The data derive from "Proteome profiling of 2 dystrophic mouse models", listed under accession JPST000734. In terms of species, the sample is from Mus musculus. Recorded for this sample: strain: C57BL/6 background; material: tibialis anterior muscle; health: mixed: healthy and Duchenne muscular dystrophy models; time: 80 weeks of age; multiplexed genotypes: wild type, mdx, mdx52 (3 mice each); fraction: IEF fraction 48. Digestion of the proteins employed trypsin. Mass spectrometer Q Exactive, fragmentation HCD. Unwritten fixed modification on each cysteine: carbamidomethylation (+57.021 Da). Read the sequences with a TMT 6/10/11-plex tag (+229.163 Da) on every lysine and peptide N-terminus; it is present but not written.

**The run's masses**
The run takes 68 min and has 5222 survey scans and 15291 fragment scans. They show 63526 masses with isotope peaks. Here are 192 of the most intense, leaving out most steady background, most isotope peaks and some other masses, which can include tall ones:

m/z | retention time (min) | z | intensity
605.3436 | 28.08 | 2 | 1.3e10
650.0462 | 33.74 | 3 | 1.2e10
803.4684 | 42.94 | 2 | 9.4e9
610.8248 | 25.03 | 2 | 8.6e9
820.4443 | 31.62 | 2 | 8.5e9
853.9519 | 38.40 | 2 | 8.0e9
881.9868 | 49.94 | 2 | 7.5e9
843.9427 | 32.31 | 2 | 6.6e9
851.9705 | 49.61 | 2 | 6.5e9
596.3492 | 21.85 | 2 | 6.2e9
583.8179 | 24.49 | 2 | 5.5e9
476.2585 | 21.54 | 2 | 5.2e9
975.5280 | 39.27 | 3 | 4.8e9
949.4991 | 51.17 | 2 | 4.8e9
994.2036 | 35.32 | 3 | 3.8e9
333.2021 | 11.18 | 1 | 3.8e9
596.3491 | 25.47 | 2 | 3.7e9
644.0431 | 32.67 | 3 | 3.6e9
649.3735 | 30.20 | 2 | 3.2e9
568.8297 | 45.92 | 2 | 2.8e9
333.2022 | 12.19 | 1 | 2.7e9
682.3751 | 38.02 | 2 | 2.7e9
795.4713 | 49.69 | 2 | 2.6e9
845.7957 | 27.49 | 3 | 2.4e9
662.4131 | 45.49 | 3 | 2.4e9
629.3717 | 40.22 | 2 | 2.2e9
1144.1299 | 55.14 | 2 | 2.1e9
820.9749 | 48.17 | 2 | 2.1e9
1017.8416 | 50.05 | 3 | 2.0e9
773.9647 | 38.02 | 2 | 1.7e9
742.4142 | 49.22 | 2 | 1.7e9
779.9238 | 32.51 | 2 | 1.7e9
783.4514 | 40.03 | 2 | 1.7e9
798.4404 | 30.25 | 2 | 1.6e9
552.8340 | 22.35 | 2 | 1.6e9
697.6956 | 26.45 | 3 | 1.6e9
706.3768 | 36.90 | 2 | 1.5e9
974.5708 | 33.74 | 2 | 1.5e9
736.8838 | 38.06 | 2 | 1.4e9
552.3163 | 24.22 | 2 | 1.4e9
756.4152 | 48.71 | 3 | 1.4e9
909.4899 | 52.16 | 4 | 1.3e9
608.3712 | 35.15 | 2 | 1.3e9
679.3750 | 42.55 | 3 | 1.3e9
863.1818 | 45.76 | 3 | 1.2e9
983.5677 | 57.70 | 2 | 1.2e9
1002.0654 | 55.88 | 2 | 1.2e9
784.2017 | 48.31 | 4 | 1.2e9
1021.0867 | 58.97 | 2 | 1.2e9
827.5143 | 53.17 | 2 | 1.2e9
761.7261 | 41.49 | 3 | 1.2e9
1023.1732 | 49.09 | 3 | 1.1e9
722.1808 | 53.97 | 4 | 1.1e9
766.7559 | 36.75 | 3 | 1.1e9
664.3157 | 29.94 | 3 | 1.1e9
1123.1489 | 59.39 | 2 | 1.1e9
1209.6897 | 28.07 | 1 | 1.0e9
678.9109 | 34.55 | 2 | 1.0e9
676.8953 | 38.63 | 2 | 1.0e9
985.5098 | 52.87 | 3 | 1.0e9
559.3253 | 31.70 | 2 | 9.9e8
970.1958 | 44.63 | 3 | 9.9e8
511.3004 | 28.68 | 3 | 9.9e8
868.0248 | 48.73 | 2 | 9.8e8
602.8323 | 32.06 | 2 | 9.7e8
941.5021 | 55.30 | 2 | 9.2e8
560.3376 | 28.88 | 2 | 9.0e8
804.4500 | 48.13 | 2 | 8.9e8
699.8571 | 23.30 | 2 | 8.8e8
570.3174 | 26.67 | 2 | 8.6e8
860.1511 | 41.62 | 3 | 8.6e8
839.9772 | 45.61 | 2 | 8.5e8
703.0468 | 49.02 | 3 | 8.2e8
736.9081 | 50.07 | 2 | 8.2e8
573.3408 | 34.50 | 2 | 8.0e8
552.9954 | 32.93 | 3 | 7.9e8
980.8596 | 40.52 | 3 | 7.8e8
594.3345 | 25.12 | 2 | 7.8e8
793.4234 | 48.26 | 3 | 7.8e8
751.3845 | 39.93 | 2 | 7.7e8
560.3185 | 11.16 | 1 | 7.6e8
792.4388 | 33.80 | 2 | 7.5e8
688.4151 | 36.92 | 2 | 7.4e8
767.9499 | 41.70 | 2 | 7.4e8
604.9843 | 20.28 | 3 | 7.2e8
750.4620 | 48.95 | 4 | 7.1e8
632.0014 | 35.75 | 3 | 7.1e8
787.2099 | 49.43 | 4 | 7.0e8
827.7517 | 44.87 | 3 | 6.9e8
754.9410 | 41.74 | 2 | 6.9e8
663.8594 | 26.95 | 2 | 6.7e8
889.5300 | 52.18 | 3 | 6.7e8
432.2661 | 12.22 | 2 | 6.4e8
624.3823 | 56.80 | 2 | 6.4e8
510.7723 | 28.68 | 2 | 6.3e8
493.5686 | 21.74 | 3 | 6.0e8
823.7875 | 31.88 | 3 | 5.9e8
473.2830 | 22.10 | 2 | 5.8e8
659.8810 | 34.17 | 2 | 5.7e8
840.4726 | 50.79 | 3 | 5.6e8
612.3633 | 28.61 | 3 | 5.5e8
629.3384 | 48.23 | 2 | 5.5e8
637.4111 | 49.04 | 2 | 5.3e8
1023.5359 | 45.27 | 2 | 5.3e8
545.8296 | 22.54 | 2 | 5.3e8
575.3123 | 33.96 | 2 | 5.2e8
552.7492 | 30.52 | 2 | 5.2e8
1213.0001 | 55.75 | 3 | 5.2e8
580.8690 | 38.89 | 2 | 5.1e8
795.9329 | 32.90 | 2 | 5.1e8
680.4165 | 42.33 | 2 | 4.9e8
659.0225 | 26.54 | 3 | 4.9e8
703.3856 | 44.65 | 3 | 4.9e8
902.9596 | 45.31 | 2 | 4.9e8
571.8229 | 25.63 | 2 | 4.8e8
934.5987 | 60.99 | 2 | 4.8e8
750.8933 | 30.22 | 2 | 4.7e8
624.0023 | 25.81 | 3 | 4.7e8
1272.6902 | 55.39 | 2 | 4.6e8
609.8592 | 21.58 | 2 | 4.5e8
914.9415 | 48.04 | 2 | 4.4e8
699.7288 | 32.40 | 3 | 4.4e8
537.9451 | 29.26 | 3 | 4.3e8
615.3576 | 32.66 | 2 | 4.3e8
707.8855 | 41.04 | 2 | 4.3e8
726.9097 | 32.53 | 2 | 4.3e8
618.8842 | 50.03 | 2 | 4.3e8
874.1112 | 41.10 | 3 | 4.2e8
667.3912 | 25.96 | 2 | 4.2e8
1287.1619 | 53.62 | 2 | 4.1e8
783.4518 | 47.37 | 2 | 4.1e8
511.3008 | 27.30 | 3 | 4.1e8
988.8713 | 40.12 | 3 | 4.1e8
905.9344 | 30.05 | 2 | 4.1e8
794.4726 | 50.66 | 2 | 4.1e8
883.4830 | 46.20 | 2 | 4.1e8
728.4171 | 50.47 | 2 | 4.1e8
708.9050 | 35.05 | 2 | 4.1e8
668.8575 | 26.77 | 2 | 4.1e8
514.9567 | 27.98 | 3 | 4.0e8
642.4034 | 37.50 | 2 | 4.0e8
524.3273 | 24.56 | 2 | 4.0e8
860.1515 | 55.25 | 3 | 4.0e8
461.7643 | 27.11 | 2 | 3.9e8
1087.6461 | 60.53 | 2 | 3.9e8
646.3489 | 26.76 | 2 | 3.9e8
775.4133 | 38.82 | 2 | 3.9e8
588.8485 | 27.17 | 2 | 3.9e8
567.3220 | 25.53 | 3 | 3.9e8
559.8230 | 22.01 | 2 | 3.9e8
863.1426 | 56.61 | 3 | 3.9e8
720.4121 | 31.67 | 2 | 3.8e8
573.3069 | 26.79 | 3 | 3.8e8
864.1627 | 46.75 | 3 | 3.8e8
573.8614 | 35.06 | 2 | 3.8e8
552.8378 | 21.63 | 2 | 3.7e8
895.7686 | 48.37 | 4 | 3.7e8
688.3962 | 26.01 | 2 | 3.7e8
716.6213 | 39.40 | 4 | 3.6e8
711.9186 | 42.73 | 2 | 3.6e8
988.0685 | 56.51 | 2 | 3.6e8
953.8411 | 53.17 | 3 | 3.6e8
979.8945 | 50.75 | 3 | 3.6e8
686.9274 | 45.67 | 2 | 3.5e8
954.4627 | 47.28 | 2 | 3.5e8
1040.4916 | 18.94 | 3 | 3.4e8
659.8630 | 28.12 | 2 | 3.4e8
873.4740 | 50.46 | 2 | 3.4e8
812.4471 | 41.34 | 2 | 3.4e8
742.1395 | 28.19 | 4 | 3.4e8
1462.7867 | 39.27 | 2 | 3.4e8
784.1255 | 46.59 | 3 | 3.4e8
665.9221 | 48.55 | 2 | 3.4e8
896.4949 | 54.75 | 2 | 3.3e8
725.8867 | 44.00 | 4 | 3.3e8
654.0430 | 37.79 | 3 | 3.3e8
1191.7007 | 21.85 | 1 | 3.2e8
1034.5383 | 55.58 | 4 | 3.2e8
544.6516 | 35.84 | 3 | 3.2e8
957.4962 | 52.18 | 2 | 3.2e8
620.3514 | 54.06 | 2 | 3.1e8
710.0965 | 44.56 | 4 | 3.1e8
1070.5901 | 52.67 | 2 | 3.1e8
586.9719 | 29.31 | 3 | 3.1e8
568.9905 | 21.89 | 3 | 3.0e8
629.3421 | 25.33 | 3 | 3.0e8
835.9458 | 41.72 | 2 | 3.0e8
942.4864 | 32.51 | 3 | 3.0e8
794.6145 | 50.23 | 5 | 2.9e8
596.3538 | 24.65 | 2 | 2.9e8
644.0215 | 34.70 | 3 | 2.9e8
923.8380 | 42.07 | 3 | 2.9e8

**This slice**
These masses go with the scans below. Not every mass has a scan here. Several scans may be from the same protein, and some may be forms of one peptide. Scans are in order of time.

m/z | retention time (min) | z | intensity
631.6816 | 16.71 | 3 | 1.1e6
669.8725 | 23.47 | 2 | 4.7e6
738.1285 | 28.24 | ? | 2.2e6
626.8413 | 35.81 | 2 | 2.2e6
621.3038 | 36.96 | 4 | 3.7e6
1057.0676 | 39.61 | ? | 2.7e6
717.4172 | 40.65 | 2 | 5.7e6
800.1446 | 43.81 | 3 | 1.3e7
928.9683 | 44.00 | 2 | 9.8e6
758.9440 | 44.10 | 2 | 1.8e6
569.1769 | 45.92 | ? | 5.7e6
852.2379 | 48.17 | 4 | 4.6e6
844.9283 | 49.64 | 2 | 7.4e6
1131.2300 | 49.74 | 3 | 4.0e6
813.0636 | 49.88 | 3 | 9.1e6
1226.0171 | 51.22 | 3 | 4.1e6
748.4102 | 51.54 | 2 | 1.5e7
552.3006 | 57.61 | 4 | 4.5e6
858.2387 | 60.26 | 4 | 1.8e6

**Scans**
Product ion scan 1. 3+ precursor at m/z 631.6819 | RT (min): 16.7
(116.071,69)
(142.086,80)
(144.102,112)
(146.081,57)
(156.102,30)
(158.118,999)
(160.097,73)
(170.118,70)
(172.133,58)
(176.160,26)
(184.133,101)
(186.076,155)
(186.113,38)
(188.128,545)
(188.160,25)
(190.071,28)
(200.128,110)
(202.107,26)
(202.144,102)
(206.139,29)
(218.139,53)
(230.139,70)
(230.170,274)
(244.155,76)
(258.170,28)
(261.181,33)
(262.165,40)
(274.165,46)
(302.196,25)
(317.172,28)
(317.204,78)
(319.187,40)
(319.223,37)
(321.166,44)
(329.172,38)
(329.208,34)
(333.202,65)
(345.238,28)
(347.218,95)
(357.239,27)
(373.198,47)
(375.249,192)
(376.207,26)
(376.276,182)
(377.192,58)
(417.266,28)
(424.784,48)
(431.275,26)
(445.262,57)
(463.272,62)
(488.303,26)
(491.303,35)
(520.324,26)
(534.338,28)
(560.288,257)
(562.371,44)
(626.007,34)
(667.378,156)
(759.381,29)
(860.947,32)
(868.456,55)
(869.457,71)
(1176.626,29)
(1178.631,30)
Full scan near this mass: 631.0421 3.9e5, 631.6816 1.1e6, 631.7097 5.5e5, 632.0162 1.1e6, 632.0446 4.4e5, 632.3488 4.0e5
Putative IDs:
1) SQDGNNAEKDK, probability 99%
Fragment annotation: 230.170 (cleaved tag), 560.288 (b3), 376.276 (y1), 667.378 (y8++), 317.204 (b1), 445.262 (b2), 424.784 (y3++), 491.303 (y2), 626.007 (precursor-NH3+++), 759.381 (b10++), 417.266 (a2)

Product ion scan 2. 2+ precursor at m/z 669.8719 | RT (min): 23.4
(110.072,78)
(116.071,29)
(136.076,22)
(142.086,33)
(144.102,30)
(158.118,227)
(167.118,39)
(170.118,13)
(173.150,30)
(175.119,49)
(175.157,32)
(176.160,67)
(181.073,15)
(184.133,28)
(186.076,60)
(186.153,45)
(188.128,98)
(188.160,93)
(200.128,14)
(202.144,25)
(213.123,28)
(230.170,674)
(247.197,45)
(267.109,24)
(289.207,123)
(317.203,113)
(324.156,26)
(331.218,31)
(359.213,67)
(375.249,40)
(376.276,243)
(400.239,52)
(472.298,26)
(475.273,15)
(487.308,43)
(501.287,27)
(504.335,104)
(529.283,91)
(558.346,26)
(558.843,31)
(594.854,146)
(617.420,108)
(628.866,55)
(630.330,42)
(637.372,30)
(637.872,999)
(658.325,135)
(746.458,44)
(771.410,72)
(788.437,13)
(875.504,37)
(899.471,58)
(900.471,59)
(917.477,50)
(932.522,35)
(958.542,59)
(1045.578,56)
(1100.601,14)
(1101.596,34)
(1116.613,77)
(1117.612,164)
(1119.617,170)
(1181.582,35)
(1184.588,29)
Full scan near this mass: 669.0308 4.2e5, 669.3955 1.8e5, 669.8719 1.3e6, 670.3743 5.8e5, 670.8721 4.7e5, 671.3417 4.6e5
Putative IDs:
1) SM[Oxidation]EELQK, probability 99%
Fragment annotation: 637.872 (precursor-CH4SO++), 230.170 (cleaved tag), 376.276 (y1), 658.325 (b4-CH4SO), 289.207 (a1), 317.203 (b1), 617.420 (y3), 504.335 (y2), 529.283 (b3-CH4SO), 771.410 (b5-CH4SO), 900.471 (b6-CH4SO isotope), 958.542 (y6-CH4SO), 899.471 (b6-CH4SO), 400.239 (b2-CH4SO), 746.458 (y4), 487.308 (y2-NH3), 875.504 (y5)

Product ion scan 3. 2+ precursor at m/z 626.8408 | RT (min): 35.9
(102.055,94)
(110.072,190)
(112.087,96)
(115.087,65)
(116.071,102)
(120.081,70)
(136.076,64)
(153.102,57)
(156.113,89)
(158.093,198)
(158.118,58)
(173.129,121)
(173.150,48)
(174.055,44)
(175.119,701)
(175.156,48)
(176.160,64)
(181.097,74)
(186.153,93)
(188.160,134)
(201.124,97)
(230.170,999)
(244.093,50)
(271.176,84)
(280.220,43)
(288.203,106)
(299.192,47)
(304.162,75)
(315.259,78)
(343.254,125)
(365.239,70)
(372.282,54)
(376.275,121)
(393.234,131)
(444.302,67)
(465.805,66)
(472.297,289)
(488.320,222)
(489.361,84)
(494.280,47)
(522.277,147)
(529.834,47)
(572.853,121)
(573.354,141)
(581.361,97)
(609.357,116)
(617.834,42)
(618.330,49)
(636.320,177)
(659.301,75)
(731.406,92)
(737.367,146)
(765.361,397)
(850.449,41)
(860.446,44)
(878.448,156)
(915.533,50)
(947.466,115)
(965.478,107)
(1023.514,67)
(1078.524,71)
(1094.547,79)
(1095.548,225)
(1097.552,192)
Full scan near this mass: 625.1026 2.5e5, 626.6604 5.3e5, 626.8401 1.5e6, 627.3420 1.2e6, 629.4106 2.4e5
Putative IDs:
1) YENELSLR, probability 90%
2) YENEVTLR, probability 5%
Fragment annotation under the best match: 230.170 (cleaved tag), 175.119 (y1), 765.361 (b4), 488.320 (y4), 158.093 (y1-NH3), 636.320 (b3), 878.448 (b5), 522.277 (b2), 737.367 (a4), 393.234 (b1), 947.466 (b6-H2O), 965.478 (b6), 288.203 (y2), 112.087 (immonium R-NH3), 102.055 (immonium E), 731.406 (y6), 271.176 (y2-NH3), 365.239 (a1), 136.076 (immonium Y), 618.330 (precursor-NH3++), 494.280 (a2), 860.446 (y7), 617.834 (precursor-H2O++), 850.449 (a5)

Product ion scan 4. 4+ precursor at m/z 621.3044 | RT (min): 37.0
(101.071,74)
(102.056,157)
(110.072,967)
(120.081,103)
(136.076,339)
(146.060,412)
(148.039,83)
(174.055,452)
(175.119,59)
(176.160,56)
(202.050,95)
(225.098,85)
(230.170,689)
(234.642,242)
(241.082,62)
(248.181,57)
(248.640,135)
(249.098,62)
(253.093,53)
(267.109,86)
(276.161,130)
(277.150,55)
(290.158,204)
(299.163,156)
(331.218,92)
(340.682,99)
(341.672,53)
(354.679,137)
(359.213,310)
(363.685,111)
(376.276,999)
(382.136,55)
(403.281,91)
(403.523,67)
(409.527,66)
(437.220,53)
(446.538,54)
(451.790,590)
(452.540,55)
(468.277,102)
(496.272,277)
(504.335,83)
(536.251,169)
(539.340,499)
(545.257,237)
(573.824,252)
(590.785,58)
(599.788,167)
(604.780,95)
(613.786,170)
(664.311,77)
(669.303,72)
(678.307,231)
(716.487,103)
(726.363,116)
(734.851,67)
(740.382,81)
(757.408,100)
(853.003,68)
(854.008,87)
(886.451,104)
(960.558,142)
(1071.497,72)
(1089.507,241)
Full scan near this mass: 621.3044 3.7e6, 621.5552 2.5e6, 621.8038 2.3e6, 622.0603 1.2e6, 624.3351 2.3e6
Putative IDs:
1) EHTEFTDHELQEW[Dioxidation]YK, probability 90%
Fragment annotation: 376.276 (y1), 110.072 (immonium H), 230.170 (cleaved tag), 539.340 (y2), 136.076 (immonium Y), 359.213 (b1), 496.272 (b2), 1089.507 (b7), 545.257 (b7++), 678.307 (b9++), 290.158 (b3-H2O++), 613.786 (b8++), 536.251 (b7-H2O++), 102.056 (immonium E), 299.163 (b3++), 354.679 (b4-H2O++), 248.640 (b2++), 726.363 (b4), 363.685 (b4++), 886.451 (y4), 120.081 (immonium F), 468.277 (a2), 757.408 (y3), 604.780 (b8-H2O++), 331.218 (a1), 267.109 (internal-HE), 225.098 (internal-DH-CO), 740.382 (y3-NH3), 101.071 (immonium Q), 669.303 (b9-H2O++), 1071.497 (b7-H2O), 734.851 (b10++), 409.527 (b8+++), 249.098 (internal-HE-H2O), 382.136 (internal-DHE), 452.540 (b9+++), 253.093 (internal-DH), 437.220 (b5++)

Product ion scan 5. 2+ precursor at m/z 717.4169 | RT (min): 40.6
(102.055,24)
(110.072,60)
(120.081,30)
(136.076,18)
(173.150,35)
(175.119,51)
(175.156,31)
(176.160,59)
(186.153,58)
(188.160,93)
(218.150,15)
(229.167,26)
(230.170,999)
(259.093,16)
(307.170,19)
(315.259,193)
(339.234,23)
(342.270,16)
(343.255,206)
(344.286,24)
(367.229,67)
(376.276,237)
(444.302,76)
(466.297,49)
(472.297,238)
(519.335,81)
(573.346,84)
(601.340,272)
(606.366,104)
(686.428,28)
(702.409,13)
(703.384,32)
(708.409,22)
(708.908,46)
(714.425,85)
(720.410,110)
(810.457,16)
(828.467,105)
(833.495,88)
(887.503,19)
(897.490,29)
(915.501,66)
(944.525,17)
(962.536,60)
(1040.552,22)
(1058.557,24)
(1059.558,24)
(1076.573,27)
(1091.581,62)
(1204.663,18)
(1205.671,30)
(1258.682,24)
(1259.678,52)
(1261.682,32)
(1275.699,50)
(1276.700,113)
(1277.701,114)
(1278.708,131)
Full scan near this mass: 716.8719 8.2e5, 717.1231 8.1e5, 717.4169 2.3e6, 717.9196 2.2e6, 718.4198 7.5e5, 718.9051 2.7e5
Putative IDs:
1) LEELNSE[Methyl]K, probability 90%
Fragment annotation: 230.170 (cleaved tag), 601.340 (b3), 472.297 (b2), 376.276 (y1), 343.255 (b1), 315.259 (a1), 720.410 (y4), 828.467 (b5), 606.366 (y3), 833.495 (y5), 714.425 (b4), 573.346 (a3), 519.335 (y2), 444.302 (a2), 915.501 (b6), 1091.581 (y7), 962.536 (y6), 708.908 (precursor-NH3++), 703.384 (y4-NH3), 897.490 (b6-H2O), 686.428 (a4), 1059.558 (b7 isotope), 1058.557 (b7), 102.055 (immonium E), 708.409 (precursor-H2O++), 1040.552 (b7-H2O), 887.503 (a6), 944.525 (y6-H2O), 259.093 (internal-EE), 810.457 (b5-H2O)

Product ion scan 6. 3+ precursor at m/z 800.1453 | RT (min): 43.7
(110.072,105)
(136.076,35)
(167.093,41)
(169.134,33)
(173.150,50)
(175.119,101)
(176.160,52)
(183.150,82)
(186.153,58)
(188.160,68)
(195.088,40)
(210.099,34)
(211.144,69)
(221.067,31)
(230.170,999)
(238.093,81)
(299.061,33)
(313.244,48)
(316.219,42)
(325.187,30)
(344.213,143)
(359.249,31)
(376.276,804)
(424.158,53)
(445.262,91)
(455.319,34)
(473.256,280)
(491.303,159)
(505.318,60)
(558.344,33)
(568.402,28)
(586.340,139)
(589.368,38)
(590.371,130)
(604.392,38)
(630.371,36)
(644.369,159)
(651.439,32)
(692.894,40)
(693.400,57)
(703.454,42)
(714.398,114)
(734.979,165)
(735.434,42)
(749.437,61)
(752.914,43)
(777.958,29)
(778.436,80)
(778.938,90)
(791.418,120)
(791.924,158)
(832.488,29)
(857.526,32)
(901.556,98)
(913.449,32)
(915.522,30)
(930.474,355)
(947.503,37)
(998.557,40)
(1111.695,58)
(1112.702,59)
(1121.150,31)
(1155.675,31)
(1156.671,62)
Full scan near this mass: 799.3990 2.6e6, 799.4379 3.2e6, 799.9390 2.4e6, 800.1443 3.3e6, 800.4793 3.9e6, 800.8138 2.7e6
Putative IDs:
1) NELQTDKPITPLVDK, probability 99%
Fragment annotation: 230.170 (cleaved tag), 376.276 (y1), 930.474 (b6), 473.256 (b2), 734.979 (y9++), 491.303 (y2), 644.369 (b7++), 344.213 (b1), 586.340 (b3), 590.371 (y3), 714.398 (b4), 901.556 (y6), 445.262 (a2), 183.150 (internal-PI-CO), 211.144 (internal-PI), 749.437 (b9++), 1112.702 (y8 isotope), 1111.695 (y8), 693.400 (b8++ isotope), 316.219 (a1), 703.454 (y4), 692.894 (b8++), 455.319 (internal-KP), 558.344 (a3), 913.449 (b6-NH3), 359.249 (y1-NH3), 568.402 (internal-KPI)

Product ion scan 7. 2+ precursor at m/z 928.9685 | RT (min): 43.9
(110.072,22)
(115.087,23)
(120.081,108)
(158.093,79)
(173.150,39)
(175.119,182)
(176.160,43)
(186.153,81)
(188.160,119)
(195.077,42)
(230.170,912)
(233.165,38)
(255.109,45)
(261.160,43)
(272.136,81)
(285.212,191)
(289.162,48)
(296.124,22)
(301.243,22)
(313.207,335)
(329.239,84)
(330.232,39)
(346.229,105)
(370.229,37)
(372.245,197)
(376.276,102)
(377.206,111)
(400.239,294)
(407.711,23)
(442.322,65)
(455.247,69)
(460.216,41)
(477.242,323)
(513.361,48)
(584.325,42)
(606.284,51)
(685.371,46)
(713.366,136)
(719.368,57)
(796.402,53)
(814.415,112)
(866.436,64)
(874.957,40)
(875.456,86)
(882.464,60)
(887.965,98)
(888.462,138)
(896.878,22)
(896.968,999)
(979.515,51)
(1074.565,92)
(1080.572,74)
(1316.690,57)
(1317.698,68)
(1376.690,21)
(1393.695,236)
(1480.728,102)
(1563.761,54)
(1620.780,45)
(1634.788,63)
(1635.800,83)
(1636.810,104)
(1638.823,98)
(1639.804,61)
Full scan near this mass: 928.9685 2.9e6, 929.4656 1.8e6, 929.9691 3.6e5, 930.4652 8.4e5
Putative IDs:
1) M[Oxidation]SPSETLFLESTNR, probability 99%
Fragment annotation: 896.968 (precursor-CH4SO++), 230.170 (cleaved tag), 477.242 (y4), 400.239 (b2-CH4SO), 1393.695 (y12), 175.119 (y1), 713.366 (b5-CH4SO), 814.415 (b6-CH4SO), 377.206 (b1), 120.081 (immonium F), 1480.728 (y13), 1074.565 (b8-CH4SO), 272.136 (y2-NH3), 158.093 (y1-NH3), 1080.572 (y9), 1317.698 (b10-CH4SO isotope), 866.436 (y7), 1316.690 (b10-CH4SO), 719.368 (y6), 606.284 (y5), 979.515 (y8), 289.162 (y2), 584.325 (b4-CH4SO), 460.216 (y4-NH3)

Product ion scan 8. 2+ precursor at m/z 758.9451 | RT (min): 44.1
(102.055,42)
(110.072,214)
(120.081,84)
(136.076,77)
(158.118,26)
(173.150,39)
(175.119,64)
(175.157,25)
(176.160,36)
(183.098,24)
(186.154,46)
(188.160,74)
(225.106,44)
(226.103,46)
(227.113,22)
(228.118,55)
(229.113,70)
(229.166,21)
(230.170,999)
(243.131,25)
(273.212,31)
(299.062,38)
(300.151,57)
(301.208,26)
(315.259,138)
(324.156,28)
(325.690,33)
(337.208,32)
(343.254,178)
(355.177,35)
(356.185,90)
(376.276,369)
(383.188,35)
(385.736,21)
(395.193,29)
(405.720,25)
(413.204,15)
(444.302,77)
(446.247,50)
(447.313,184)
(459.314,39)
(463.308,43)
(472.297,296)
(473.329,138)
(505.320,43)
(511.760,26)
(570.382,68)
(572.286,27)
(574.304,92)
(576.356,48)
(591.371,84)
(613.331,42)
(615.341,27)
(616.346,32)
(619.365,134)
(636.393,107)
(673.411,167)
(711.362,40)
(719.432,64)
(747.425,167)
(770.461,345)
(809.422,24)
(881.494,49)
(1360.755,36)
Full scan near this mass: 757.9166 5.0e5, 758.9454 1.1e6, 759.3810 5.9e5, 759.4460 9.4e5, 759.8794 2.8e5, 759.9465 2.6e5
Putative IDs:
1) IEFQPPEAK, probability 99%
Fragment annotation: 230.170 (cleaved tag), 376.276 (y1), 770.461 (y5), 472.297 (b2), 447.313 (y2), 343.254 (b1), 673.411 (y4), 747.425 (b4), 315.259 (a1), 619.365 (b3), 120.081 (immonium F), 591.371 (a3), 444.302 (a2), 719.432 (a4), 881.494 (y6-NH3), 576.356 (y3), 102.055 (immonium E), 337.208 (y4++), 395.193 (internal-PPEA), 324.156 (internal-PPE), 385.736 (y5++)

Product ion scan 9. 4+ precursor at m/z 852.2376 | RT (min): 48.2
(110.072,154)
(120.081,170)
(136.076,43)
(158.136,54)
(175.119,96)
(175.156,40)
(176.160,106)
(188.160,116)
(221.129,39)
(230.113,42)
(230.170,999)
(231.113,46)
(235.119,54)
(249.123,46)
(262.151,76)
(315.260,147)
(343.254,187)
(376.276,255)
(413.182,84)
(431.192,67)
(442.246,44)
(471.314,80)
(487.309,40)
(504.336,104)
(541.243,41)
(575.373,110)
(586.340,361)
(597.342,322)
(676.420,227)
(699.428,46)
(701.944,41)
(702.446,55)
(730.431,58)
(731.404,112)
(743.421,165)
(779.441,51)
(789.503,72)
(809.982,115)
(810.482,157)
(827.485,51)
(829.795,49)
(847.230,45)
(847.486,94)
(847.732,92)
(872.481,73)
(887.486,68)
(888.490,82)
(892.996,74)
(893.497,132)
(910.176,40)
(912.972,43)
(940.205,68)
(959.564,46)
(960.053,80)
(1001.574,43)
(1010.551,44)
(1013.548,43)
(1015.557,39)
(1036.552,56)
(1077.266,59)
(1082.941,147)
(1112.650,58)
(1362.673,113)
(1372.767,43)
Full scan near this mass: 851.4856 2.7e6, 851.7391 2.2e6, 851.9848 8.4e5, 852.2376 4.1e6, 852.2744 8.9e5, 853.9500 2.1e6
Putative IDs:
1) LQDLQGEKDALDSEKQQITAQK isolated at M+3, probability 85%
2) LQDLQGEKDALDSEKQQ[Deamidated]ITAQK isolated at M+2, probability 5%
3) LQDLQGEKDALDSEKQ[Deamidated]QITAQK isolated at M+2, probability 5%
Fragment annotation under the best match: 230.170 (cleaved tag), 586.340 (b3), 376.276 (y1), 676.420 (y4), 343.254 (b1), 743.421 (b9++), 810.482 (y10++ isotope), 315.260 (a1), 893.497 (b12++ isotope), 809.982 (y10++), 575.373 (y3), 504.336 (y2), 847.486 (precursor-NH3++++ isotope), 847.732 (precursor-NH3++++ 2nd isotope), 471.314 (b2), 892.996 (b12++), 789.503 (y5), 702.446 (y8++ isotope), 827.485 (b5), 699.428 (b4), 959.564 (y13++), 847.230 (precursor-NH3++++), 1013.548 (b7), 701.944 (y8++), 487.309 (y2-NH3)

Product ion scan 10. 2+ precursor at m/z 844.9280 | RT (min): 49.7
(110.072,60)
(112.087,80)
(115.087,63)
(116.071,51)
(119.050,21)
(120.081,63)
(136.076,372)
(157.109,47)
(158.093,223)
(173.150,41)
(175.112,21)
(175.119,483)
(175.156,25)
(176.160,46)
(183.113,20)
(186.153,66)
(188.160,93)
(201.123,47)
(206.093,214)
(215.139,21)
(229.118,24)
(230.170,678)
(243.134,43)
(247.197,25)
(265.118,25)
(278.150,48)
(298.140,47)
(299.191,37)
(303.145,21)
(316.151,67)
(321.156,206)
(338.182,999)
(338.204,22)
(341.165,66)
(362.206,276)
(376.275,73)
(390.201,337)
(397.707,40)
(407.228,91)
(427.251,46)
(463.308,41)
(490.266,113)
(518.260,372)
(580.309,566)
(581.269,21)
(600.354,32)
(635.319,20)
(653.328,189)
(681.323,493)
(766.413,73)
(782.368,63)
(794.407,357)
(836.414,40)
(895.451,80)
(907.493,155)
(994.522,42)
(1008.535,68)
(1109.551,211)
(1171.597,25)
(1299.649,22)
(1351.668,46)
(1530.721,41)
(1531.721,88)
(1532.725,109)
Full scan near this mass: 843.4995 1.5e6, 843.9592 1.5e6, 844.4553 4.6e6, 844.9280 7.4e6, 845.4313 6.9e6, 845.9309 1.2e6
Putative IDs:
1) CQYILSDLEYR, probability 99%
Fragment annotation: 338.182 (y2), 230.170 (cleaved tag), 580.309 (y4), 681.323 (b3), 175.119 (y1), 518.260 (b2), 136.076 (immonium Y), 794.407 (b4), 390.201 (b1), 362.206 (a1), 158.093 (y1-NH3), 1109.551 (b7), 321.156 (y2-NH3), 653.328 (a3), 907.493 (b5), 490.266 (a2), 112.087 (immonium R-NH3), 895.451 (y7), 766.413 (a4), 1008.535 (y8), 316.151 (internal-LSD), 782.368 (y6), 201.123 (internal-LS), 157.109 (y1-H2O), 298.140 (internal-LSD-H2O), 1351.668 (b9), 243.134 (internal-LE), 994.522 (b6), 836.414 (precursor-NH3++), 1171.597 (y9), 229.118 (internal-DL), 1299.649 (y10), 215.139 (internal-LE-CO), 183.113 (internal-LS-H2O)

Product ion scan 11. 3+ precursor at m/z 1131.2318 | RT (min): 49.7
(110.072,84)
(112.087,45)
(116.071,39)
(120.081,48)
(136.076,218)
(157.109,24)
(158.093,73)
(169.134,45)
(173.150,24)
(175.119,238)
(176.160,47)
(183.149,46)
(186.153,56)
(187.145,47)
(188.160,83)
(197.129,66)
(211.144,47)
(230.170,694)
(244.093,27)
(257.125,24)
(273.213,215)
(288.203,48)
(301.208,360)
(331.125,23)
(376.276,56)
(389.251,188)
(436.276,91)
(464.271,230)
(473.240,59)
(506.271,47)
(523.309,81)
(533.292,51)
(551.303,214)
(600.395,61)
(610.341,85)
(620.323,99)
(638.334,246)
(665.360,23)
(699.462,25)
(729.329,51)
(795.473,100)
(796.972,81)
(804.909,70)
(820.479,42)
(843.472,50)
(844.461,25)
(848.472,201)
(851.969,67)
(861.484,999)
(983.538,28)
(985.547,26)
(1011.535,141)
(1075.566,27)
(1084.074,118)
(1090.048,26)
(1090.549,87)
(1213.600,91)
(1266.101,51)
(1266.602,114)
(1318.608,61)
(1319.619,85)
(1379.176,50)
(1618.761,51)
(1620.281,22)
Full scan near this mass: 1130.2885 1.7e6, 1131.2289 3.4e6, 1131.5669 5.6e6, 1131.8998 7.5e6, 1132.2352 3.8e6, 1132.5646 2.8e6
Putative IDs:
1) AYSSPLYSDQQYAVSAANRNDPVFETLR, probability 90%
Fragment annotation: 861.484 (y7), 230.170 (cleaved tag), 301.208 (b1), 638.334 (b4), 175.119 (y1), 464.271 (b2), 136.076 (immonium Y), 273.213 (a1), 551.303 (b3), 848.472 (b6), 389.251 (y3), 1011.535 (b7), 1266.602 (b21++ isotope), 620.323 (b4-H2O), 436.276 (a2), 1213.600 (b9), 1090.549 (y9), 610.341 (a4), 523.309 (a3), 158.093 (y1-NH3), 197.129 (internal-PV), 473.240 (internal-PVFE), 1266.101 (b21++), 533.292 (b3-H2O), 843.472 (y7-H2O), 120.081 (immonium F), 288.203 (y2), 211.144 (internal-PL), 183.149 (internal-PL-CO), 169.134 (internal-PV-CO), 112.087 (immonium R-NH3), 820.479 (a6), 983.538 (a7), 244.093 (internal-DQ), 1090.048 (y19++), 844.461 (y7-NH3), 157.109 (y1-H2O), 257.125 (internal-QQ), 331.125 (internal-SDQ), 665.360 (y5)

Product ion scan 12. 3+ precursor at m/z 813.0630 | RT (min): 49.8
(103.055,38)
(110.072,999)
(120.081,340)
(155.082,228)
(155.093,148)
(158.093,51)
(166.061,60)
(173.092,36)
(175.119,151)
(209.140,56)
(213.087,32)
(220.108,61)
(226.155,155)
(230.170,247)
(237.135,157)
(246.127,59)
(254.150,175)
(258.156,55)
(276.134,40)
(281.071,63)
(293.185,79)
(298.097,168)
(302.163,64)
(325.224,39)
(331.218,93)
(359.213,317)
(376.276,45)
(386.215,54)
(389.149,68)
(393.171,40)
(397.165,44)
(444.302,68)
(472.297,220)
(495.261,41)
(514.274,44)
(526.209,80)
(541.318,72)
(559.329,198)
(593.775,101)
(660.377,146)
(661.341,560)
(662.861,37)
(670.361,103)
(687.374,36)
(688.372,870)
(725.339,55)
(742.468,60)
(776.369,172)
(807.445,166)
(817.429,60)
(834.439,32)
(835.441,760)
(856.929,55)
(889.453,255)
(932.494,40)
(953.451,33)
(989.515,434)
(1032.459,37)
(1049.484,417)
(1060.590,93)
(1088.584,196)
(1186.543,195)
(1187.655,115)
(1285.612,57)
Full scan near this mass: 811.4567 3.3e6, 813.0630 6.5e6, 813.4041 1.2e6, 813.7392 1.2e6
Putative IDs:
1) EISEFPGVVHCLDFQQM[Oxidation]R, probability 90%
Fragment annotation: 110.072 (immonium H), 688.372 (b4), 835.441 (b5), 661.341 (y5-CH4SO), 989.515 (b7), 1049.484 (y8-CH4SO), 120.081 (immonium F), 359.213 (b1), 889.453 (y7-CH4SO), 230.170 (cleaved tag), 155.082 (internal-PG), 472.297 (b2), 559.329 (b3), 1088.584 (b8), 1186.543 (y9-CH4SO), 254.150 (internal-PGV), 776.369 (y6-CH4SO), 298.097 (internal-HC), 807.445 (a5), 237.135 (internal-VH), 175.119 (y1), 660.377 (a4), 1187.655 (b9), 670.361 (b4-H2O), 1060.590 (a8), 331.218 (a1), 526.209 (internal-HCLD), 541.318 (b3-H2O), 444.302 (a2), 389.149 (internal-CLD), 817.429 (b5-H2O), 1285.612 (y10-CH4SO), 209.140 (internal-VH-CO), 725.339 (y5), 258.156 (y2-CH4SO), 856.929 (b13++), 386.215 (y3-CH4SO), 158.093 (y1-NH3), 514.274 (y4-CH4SO), 397.165 (internal-VHC), 932.494 (b6), 276.134 (internal-FQ), 662.861 (b10++), 953.451 (y7)

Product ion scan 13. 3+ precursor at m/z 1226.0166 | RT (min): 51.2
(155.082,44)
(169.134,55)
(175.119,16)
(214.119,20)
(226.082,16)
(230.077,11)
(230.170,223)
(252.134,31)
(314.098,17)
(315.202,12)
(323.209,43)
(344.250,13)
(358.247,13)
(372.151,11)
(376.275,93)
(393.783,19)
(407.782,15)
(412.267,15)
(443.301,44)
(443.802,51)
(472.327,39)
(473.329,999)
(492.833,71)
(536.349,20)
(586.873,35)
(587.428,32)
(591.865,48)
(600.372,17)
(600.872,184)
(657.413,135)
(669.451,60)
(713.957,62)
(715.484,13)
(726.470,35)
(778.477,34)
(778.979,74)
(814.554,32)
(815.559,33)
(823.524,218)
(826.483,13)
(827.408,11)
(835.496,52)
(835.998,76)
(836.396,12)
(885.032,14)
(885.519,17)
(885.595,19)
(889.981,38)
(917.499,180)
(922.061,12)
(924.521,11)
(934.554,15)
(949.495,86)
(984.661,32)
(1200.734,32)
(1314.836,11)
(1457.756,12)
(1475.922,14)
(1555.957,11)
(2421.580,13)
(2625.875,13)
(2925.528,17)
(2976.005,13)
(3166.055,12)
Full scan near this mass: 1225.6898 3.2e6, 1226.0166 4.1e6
Putative IDs:
1) KQVAVSELLENVGQVNEQDGGAQPGPVPK isolated at M+1, probability 85%
2) KQVAVSELLENVGQVN[Deamidated]EQDGGAQPGPVPK, probability 5%
Fragment annotation under the best match: 473.329 (y2), 230.170 (cleaved tag), 823.524 (y6), 600.872 (b7++), 657.413 (b8++), 376.275 (y1), 835.998 (b11++ isotope), 778.979 (b10++ isotope), 492.833 (b5++), 713.957 (b9++), 669.451 (y4), 835.496 (b11++), 443.802 (b4++ isotope), 591.865 (b7-H2O++), 155.082 (internal-PG), 443.301 (b4++), 726.470 (y5), 778.477 (b10++), 815.559 (b3 isotope), 814.554 (b3), 984.661 (b5), 1200.734 (b7), 587.428 (b1), 252.134 (internal-PGP), 214.119 (internal-NV), 536.349 (b6++), 885.595 (b4), 412.267 (y6++), 407.782 (b3++), 934.554 (y7-NH3), 885.032 (b12++), 358.247 (b2++), 715.484 (b2), 1555.957 (b10), 372.151 (internal-NEQ), 230.077 (internal-DGG)

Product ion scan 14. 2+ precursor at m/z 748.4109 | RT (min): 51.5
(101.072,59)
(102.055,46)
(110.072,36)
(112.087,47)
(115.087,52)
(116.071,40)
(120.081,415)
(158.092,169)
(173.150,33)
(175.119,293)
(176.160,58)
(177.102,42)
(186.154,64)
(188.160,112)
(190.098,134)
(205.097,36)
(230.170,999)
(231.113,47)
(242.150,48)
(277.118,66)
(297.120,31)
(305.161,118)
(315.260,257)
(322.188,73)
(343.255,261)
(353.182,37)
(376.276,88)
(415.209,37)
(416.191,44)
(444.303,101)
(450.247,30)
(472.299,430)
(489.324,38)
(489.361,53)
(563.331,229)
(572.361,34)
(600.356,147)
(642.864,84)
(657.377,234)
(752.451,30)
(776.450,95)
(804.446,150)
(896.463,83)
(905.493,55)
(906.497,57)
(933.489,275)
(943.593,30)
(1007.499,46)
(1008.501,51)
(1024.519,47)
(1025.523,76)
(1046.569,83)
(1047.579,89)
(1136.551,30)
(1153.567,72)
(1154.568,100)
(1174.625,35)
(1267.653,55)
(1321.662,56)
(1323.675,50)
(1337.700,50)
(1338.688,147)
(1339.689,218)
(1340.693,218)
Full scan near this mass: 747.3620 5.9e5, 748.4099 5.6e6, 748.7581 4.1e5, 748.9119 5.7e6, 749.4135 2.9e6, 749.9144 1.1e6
Putative IDs:
1) LEQGFELQFR, probability 99%
Fragment annotation: 230.170 (cleaved tag), 472.299 (b2), 120.081 (immonium F), 175.119 (y1), 933.489 (b6), 343.255 (b1), 315.260 (a1), 657.377 (b4), 563.331 (y4), 158.092 (y1-NH3), 804.446 (b5), 600.356 (b3), 305.161 (y2-NH3), 444.303 (a2), 1154.568 (y9 isotope), 776.450 (a5), 1047.579 (b7 isotope), 896.463 (y7), 1046.569 (b7), 322.188 (y2), 1153.567 (y9), 277.118 (internal-FE), 101.072 (immonium Q), 906.497 (a6 isotope), 905.493 (a6), 1008.501 (y8-NH3 isotope), 242.150 (internal-LQ), 112.087 (immonium R-NH3), 1024.519 (y8), 102.055 (immonium E), 1007.499 (y8-NH3), 177.102 (internal-GF-CO), 205.097 (internal-GF), 1174.625 (b8), 572.361 (a3), 450.247 (y3)

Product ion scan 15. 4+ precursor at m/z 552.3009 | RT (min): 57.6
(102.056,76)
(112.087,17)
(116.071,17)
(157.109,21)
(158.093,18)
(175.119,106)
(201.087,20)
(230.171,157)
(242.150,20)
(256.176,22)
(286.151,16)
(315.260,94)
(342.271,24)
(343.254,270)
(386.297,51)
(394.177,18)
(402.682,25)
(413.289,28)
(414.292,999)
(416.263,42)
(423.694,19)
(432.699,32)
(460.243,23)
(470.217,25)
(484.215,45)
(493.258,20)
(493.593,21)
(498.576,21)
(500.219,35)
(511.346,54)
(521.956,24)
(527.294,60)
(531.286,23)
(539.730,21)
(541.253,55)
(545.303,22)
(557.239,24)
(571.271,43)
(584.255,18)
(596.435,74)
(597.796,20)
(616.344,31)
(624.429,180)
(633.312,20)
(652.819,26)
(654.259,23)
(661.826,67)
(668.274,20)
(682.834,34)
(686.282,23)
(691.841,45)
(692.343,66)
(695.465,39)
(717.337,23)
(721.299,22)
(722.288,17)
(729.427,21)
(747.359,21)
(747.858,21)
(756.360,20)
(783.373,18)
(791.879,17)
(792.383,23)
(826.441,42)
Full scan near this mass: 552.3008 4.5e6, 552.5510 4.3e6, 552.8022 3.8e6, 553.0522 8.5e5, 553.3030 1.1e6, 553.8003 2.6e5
Putative IDs: not identified

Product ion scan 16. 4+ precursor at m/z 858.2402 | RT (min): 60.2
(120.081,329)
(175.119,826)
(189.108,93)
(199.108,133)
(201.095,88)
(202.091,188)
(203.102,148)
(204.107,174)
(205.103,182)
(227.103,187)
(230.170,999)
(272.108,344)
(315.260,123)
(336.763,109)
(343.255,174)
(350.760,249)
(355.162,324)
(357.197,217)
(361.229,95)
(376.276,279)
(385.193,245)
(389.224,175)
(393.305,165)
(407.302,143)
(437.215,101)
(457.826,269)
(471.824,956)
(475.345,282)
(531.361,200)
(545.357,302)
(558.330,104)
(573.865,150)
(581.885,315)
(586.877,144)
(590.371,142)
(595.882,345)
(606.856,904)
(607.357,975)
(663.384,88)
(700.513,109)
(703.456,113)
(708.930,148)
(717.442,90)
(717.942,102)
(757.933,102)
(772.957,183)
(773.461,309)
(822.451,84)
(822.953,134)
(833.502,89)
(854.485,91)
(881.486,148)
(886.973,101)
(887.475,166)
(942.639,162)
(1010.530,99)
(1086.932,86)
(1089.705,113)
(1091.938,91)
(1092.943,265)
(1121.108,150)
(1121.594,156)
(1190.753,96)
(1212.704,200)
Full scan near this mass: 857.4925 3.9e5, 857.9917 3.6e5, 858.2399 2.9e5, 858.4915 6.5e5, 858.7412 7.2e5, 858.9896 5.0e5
Putative IDs:
1) IKIEFTPEQIEEFKEAFLLFDR, probability 99%
Fragment annotation: 230.170 (cleaved tag), 471.824 (b4++), 175.119 (y1), 595.882 (b6++), 120.081 (immonium F), 355.162 (internal-PEQ), 773.461 (b9++ isotope), 545.357 (b5++), 350.760 (b2++), 772.957 (b9++), 343.255 (b1), 887.475 (y12++ isotope), 942.639 (b4), 708.930 (b8++), 881.486 (y7), 586.877 (b6-H2O++), 407.302 (b3++), 822.953 (y11++ isotope), 315.260 (a1), 1089.705 (b5), 700.513 (b2), 757.933 (y10++), 886.973 (y12++), 437.215 (y3), 1010.530 (y8), 1190.753 (b6), 663.384 (y5), 822.451 (y11++)

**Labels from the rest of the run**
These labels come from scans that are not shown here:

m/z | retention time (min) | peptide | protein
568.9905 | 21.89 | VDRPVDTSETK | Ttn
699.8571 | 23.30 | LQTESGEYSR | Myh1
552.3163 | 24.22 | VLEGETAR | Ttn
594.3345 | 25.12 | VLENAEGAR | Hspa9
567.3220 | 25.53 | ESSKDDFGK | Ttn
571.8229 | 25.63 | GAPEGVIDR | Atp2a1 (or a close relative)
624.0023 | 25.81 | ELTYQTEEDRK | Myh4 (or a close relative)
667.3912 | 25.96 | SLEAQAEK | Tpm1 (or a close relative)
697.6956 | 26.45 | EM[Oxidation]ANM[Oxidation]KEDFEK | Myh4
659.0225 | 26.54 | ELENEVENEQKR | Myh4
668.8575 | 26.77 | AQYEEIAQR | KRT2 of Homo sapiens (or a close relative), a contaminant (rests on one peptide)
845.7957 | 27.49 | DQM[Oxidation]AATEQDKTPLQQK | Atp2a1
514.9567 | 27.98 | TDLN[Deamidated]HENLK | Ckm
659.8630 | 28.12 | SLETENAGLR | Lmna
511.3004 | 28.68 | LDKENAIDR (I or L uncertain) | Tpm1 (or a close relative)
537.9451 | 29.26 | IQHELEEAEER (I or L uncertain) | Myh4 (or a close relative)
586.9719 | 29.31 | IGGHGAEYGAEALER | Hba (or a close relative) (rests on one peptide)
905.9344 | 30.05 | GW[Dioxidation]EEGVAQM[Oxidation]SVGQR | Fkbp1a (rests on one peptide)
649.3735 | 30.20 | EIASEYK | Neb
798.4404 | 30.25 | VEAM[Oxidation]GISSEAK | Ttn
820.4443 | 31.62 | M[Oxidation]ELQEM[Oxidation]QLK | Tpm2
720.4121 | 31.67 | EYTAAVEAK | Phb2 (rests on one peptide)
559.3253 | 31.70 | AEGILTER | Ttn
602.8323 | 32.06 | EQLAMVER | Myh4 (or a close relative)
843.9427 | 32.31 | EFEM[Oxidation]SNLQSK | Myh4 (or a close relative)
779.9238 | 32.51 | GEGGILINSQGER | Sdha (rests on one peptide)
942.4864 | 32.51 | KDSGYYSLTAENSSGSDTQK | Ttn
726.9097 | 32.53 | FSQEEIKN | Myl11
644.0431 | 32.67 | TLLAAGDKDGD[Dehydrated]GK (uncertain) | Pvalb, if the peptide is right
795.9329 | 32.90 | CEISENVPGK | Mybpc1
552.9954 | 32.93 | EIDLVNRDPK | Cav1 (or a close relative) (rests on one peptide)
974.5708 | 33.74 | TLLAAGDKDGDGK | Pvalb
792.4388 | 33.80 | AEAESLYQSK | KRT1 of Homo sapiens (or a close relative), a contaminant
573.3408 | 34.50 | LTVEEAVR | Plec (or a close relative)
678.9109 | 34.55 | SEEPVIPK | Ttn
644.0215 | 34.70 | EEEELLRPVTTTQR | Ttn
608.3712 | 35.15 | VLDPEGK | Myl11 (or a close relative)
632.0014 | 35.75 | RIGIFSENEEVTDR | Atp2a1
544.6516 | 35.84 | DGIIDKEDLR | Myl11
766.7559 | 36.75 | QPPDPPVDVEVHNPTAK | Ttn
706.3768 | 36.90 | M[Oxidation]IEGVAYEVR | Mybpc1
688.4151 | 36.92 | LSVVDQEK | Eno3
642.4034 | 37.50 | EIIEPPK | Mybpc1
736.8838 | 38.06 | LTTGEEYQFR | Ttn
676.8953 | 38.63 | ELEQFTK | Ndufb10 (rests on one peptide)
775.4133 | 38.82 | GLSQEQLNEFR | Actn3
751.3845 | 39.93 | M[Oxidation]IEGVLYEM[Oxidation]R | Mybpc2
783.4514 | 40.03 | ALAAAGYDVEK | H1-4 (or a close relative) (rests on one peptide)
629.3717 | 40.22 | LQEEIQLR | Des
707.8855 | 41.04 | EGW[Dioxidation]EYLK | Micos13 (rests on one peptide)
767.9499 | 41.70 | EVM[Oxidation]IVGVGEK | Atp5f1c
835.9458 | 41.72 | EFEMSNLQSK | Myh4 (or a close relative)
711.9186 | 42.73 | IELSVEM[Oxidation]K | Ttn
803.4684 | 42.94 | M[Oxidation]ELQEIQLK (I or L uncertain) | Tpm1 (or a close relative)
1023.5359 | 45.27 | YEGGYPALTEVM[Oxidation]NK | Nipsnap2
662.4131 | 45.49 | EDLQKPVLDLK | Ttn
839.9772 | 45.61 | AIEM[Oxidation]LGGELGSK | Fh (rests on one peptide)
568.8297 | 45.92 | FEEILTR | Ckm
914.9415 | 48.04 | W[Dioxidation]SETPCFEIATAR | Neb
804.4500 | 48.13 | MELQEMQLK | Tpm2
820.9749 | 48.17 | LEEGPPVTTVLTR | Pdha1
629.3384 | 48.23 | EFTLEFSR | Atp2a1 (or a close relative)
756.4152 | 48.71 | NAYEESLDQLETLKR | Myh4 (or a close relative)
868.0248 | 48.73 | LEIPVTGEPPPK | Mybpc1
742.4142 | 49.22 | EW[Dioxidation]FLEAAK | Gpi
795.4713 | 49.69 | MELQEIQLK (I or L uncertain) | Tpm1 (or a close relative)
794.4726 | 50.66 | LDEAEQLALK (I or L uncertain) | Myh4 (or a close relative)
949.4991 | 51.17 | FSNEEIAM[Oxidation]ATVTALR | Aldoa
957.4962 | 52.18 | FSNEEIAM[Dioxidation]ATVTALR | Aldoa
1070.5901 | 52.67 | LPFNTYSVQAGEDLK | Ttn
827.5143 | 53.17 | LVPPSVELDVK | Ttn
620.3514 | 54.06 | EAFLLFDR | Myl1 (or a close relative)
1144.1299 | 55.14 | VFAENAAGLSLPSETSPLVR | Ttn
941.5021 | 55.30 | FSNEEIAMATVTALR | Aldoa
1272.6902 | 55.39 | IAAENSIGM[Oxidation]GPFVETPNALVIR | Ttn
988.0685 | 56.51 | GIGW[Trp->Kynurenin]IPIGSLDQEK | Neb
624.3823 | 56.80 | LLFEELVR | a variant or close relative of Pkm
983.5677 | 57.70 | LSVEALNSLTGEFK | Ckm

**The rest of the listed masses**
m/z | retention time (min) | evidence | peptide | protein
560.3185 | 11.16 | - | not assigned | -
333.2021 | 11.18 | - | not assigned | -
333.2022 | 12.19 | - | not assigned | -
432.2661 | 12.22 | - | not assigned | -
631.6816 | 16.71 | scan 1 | SQDGNNAEKDK | Stac3
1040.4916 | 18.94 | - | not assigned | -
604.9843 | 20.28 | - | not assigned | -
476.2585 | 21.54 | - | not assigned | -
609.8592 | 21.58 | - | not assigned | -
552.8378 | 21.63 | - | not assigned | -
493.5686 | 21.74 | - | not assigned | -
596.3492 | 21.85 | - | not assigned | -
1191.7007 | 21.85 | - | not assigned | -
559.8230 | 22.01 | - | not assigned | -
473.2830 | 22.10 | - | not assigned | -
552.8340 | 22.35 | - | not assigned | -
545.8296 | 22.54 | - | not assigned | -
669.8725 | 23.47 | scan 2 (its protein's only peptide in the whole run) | SM[Oxidation]EELQK | Cemip2 (rests on one peptide)
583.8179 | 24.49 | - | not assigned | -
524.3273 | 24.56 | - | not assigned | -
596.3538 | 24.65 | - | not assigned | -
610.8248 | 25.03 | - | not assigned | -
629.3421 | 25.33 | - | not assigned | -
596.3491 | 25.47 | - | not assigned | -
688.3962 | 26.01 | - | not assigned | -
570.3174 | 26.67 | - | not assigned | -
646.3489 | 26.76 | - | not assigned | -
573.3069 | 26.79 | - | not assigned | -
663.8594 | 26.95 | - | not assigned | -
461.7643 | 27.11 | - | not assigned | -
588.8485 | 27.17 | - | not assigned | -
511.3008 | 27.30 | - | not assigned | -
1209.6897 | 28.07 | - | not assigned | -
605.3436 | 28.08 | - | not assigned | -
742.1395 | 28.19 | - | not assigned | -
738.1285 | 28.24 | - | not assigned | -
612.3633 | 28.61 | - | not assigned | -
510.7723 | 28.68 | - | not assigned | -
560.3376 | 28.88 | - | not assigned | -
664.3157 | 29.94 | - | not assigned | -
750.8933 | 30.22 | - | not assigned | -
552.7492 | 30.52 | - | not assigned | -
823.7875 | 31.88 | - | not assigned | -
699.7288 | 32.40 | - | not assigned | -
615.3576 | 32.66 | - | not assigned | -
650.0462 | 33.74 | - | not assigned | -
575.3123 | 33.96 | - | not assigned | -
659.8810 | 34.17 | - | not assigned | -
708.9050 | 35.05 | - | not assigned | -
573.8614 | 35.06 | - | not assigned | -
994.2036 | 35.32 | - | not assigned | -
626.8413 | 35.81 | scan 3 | YENELSLR | Xdh
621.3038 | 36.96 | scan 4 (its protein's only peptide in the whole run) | EHTEFTDHELQEW[Dioxidation]YK | Hpcal1 (rests on one peptide)
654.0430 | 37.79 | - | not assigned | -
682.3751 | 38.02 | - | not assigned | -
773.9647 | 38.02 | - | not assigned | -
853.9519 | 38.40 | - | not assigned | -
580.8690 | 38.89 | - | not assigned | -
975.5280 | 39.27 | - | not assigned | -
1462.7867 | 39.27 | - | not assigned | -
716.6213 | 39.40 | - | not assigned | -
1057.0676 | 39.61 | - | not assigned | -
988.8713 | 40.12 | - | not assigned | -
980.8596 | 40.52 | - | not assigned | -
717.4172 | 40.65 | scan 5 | LEELNSE[Methyl]K | Agl
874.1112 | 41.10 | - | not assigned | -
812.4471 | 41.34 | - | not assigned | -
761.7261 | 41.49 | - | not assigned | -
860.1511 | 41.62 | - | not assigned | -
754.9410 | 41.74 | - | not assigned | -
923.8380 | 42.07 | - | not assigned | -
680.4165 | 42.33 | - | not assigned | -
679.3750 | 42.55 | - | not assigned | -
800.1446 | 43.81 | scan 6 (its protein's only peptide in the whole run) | NELQTDKPITPLVDK | Armt1 (rests on one peptide)
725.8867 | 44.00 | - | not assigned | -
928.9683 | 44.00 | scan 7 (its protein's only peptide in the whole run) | M[Oxidation]SPSETLFLESTNR | Rragd (rests on one peptide)
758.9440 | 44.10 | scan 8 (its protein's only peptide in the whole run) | IEFQPPEAK | Ube2o (rests on one peptide)
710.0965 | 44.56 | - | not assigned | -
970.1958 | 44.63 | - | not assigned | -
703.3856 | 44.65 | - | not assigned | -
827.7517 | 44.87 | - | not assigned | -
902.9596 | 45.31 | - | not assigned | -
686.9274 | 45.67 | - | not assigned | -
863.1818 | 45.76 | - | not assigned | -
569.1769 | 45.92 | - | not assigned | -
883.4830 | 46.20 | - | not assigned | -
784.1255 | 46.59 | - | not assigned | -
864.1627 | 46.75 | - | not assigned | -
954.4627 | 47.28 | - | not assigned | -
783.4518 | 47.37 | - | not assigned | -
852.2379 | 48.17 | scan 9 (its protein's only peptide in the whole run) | LQDLQGEKDALDSEKQQITAQK isolated at M+3 | Diaph1 (rests on one peptide)
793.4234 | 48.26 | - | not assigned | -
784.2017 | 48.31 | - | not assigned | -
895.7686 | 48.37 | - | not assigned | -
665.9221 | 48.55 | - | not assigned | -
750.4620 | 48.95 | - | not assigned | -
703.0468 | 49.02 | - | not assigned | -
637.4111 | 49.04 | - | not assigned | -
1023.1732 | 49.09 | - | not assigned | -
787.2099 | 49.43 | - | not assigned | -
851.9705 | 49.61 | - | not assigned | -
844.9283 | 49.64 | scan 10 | CQYILSDLEYR | Neb
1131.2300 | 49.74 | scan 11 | AYSSPLYSDQQYAVSAANRNDPVFETLR | Stac3
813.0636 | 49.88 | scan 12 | EISEFPGVVHCLDFQQM[Oxidation]R | Neb
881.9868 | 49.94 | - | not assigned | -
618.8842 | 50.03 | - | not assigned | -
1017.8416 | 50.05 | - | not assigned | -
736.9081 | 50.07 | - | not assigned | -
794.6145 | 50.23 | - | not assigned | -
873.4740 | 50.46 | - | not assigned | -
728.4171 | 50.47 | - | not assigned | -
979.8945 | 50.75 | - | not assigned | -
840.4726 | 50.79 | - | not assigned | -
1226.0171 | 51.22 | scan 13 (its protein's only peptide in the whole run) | KQVAVSELLENVGQVNEQDGGAQPGPVPK isolated at M+1 | Wfs1 (rests on one peptide)
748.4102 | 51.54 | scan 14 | LEQGFELQFR | Agl
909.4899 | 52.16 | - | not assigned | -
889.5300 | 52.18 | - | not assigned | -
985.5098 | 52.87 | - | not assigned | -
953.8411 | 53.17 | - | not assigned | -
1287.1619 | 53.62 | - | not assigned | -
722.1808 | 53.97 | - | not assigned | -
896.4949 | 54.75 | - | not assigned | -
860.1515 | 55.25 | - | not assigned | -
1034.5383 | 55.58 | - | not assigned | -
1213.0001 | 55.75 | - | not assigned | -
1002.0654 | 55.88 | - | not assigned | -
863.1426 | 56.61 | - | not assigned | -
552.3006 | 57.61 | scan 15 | not assigned | -
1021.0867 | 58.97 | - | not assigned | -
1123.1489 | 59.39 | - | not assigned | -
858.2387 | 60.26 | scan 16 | IKIEFTPEQIEEFKEAFLLFDR | Myl3
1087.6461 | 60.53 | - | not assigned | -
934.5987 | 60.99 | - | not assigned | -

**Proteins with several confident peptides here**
- Scans 1 and 11: 2 peptides of SH3 and cysteine-rich domain-containing protein 3 (Stac3, Q8BZ71). These scans cover residues 150-177 and 216-226 of its 360 residues.
- Scans 5 and 14: 2 peptides of Glycogen debranching enzyme (Agl, F8VPN4). These scans cover residues 25-34 and 378-385 of its 1532 residues.
- Scans 10 and 12: 2 peptides of Nebulin (Neb, A0A571BF58). These scans cover residues 5235-5252 and 5283-5293 of its 7523 residues.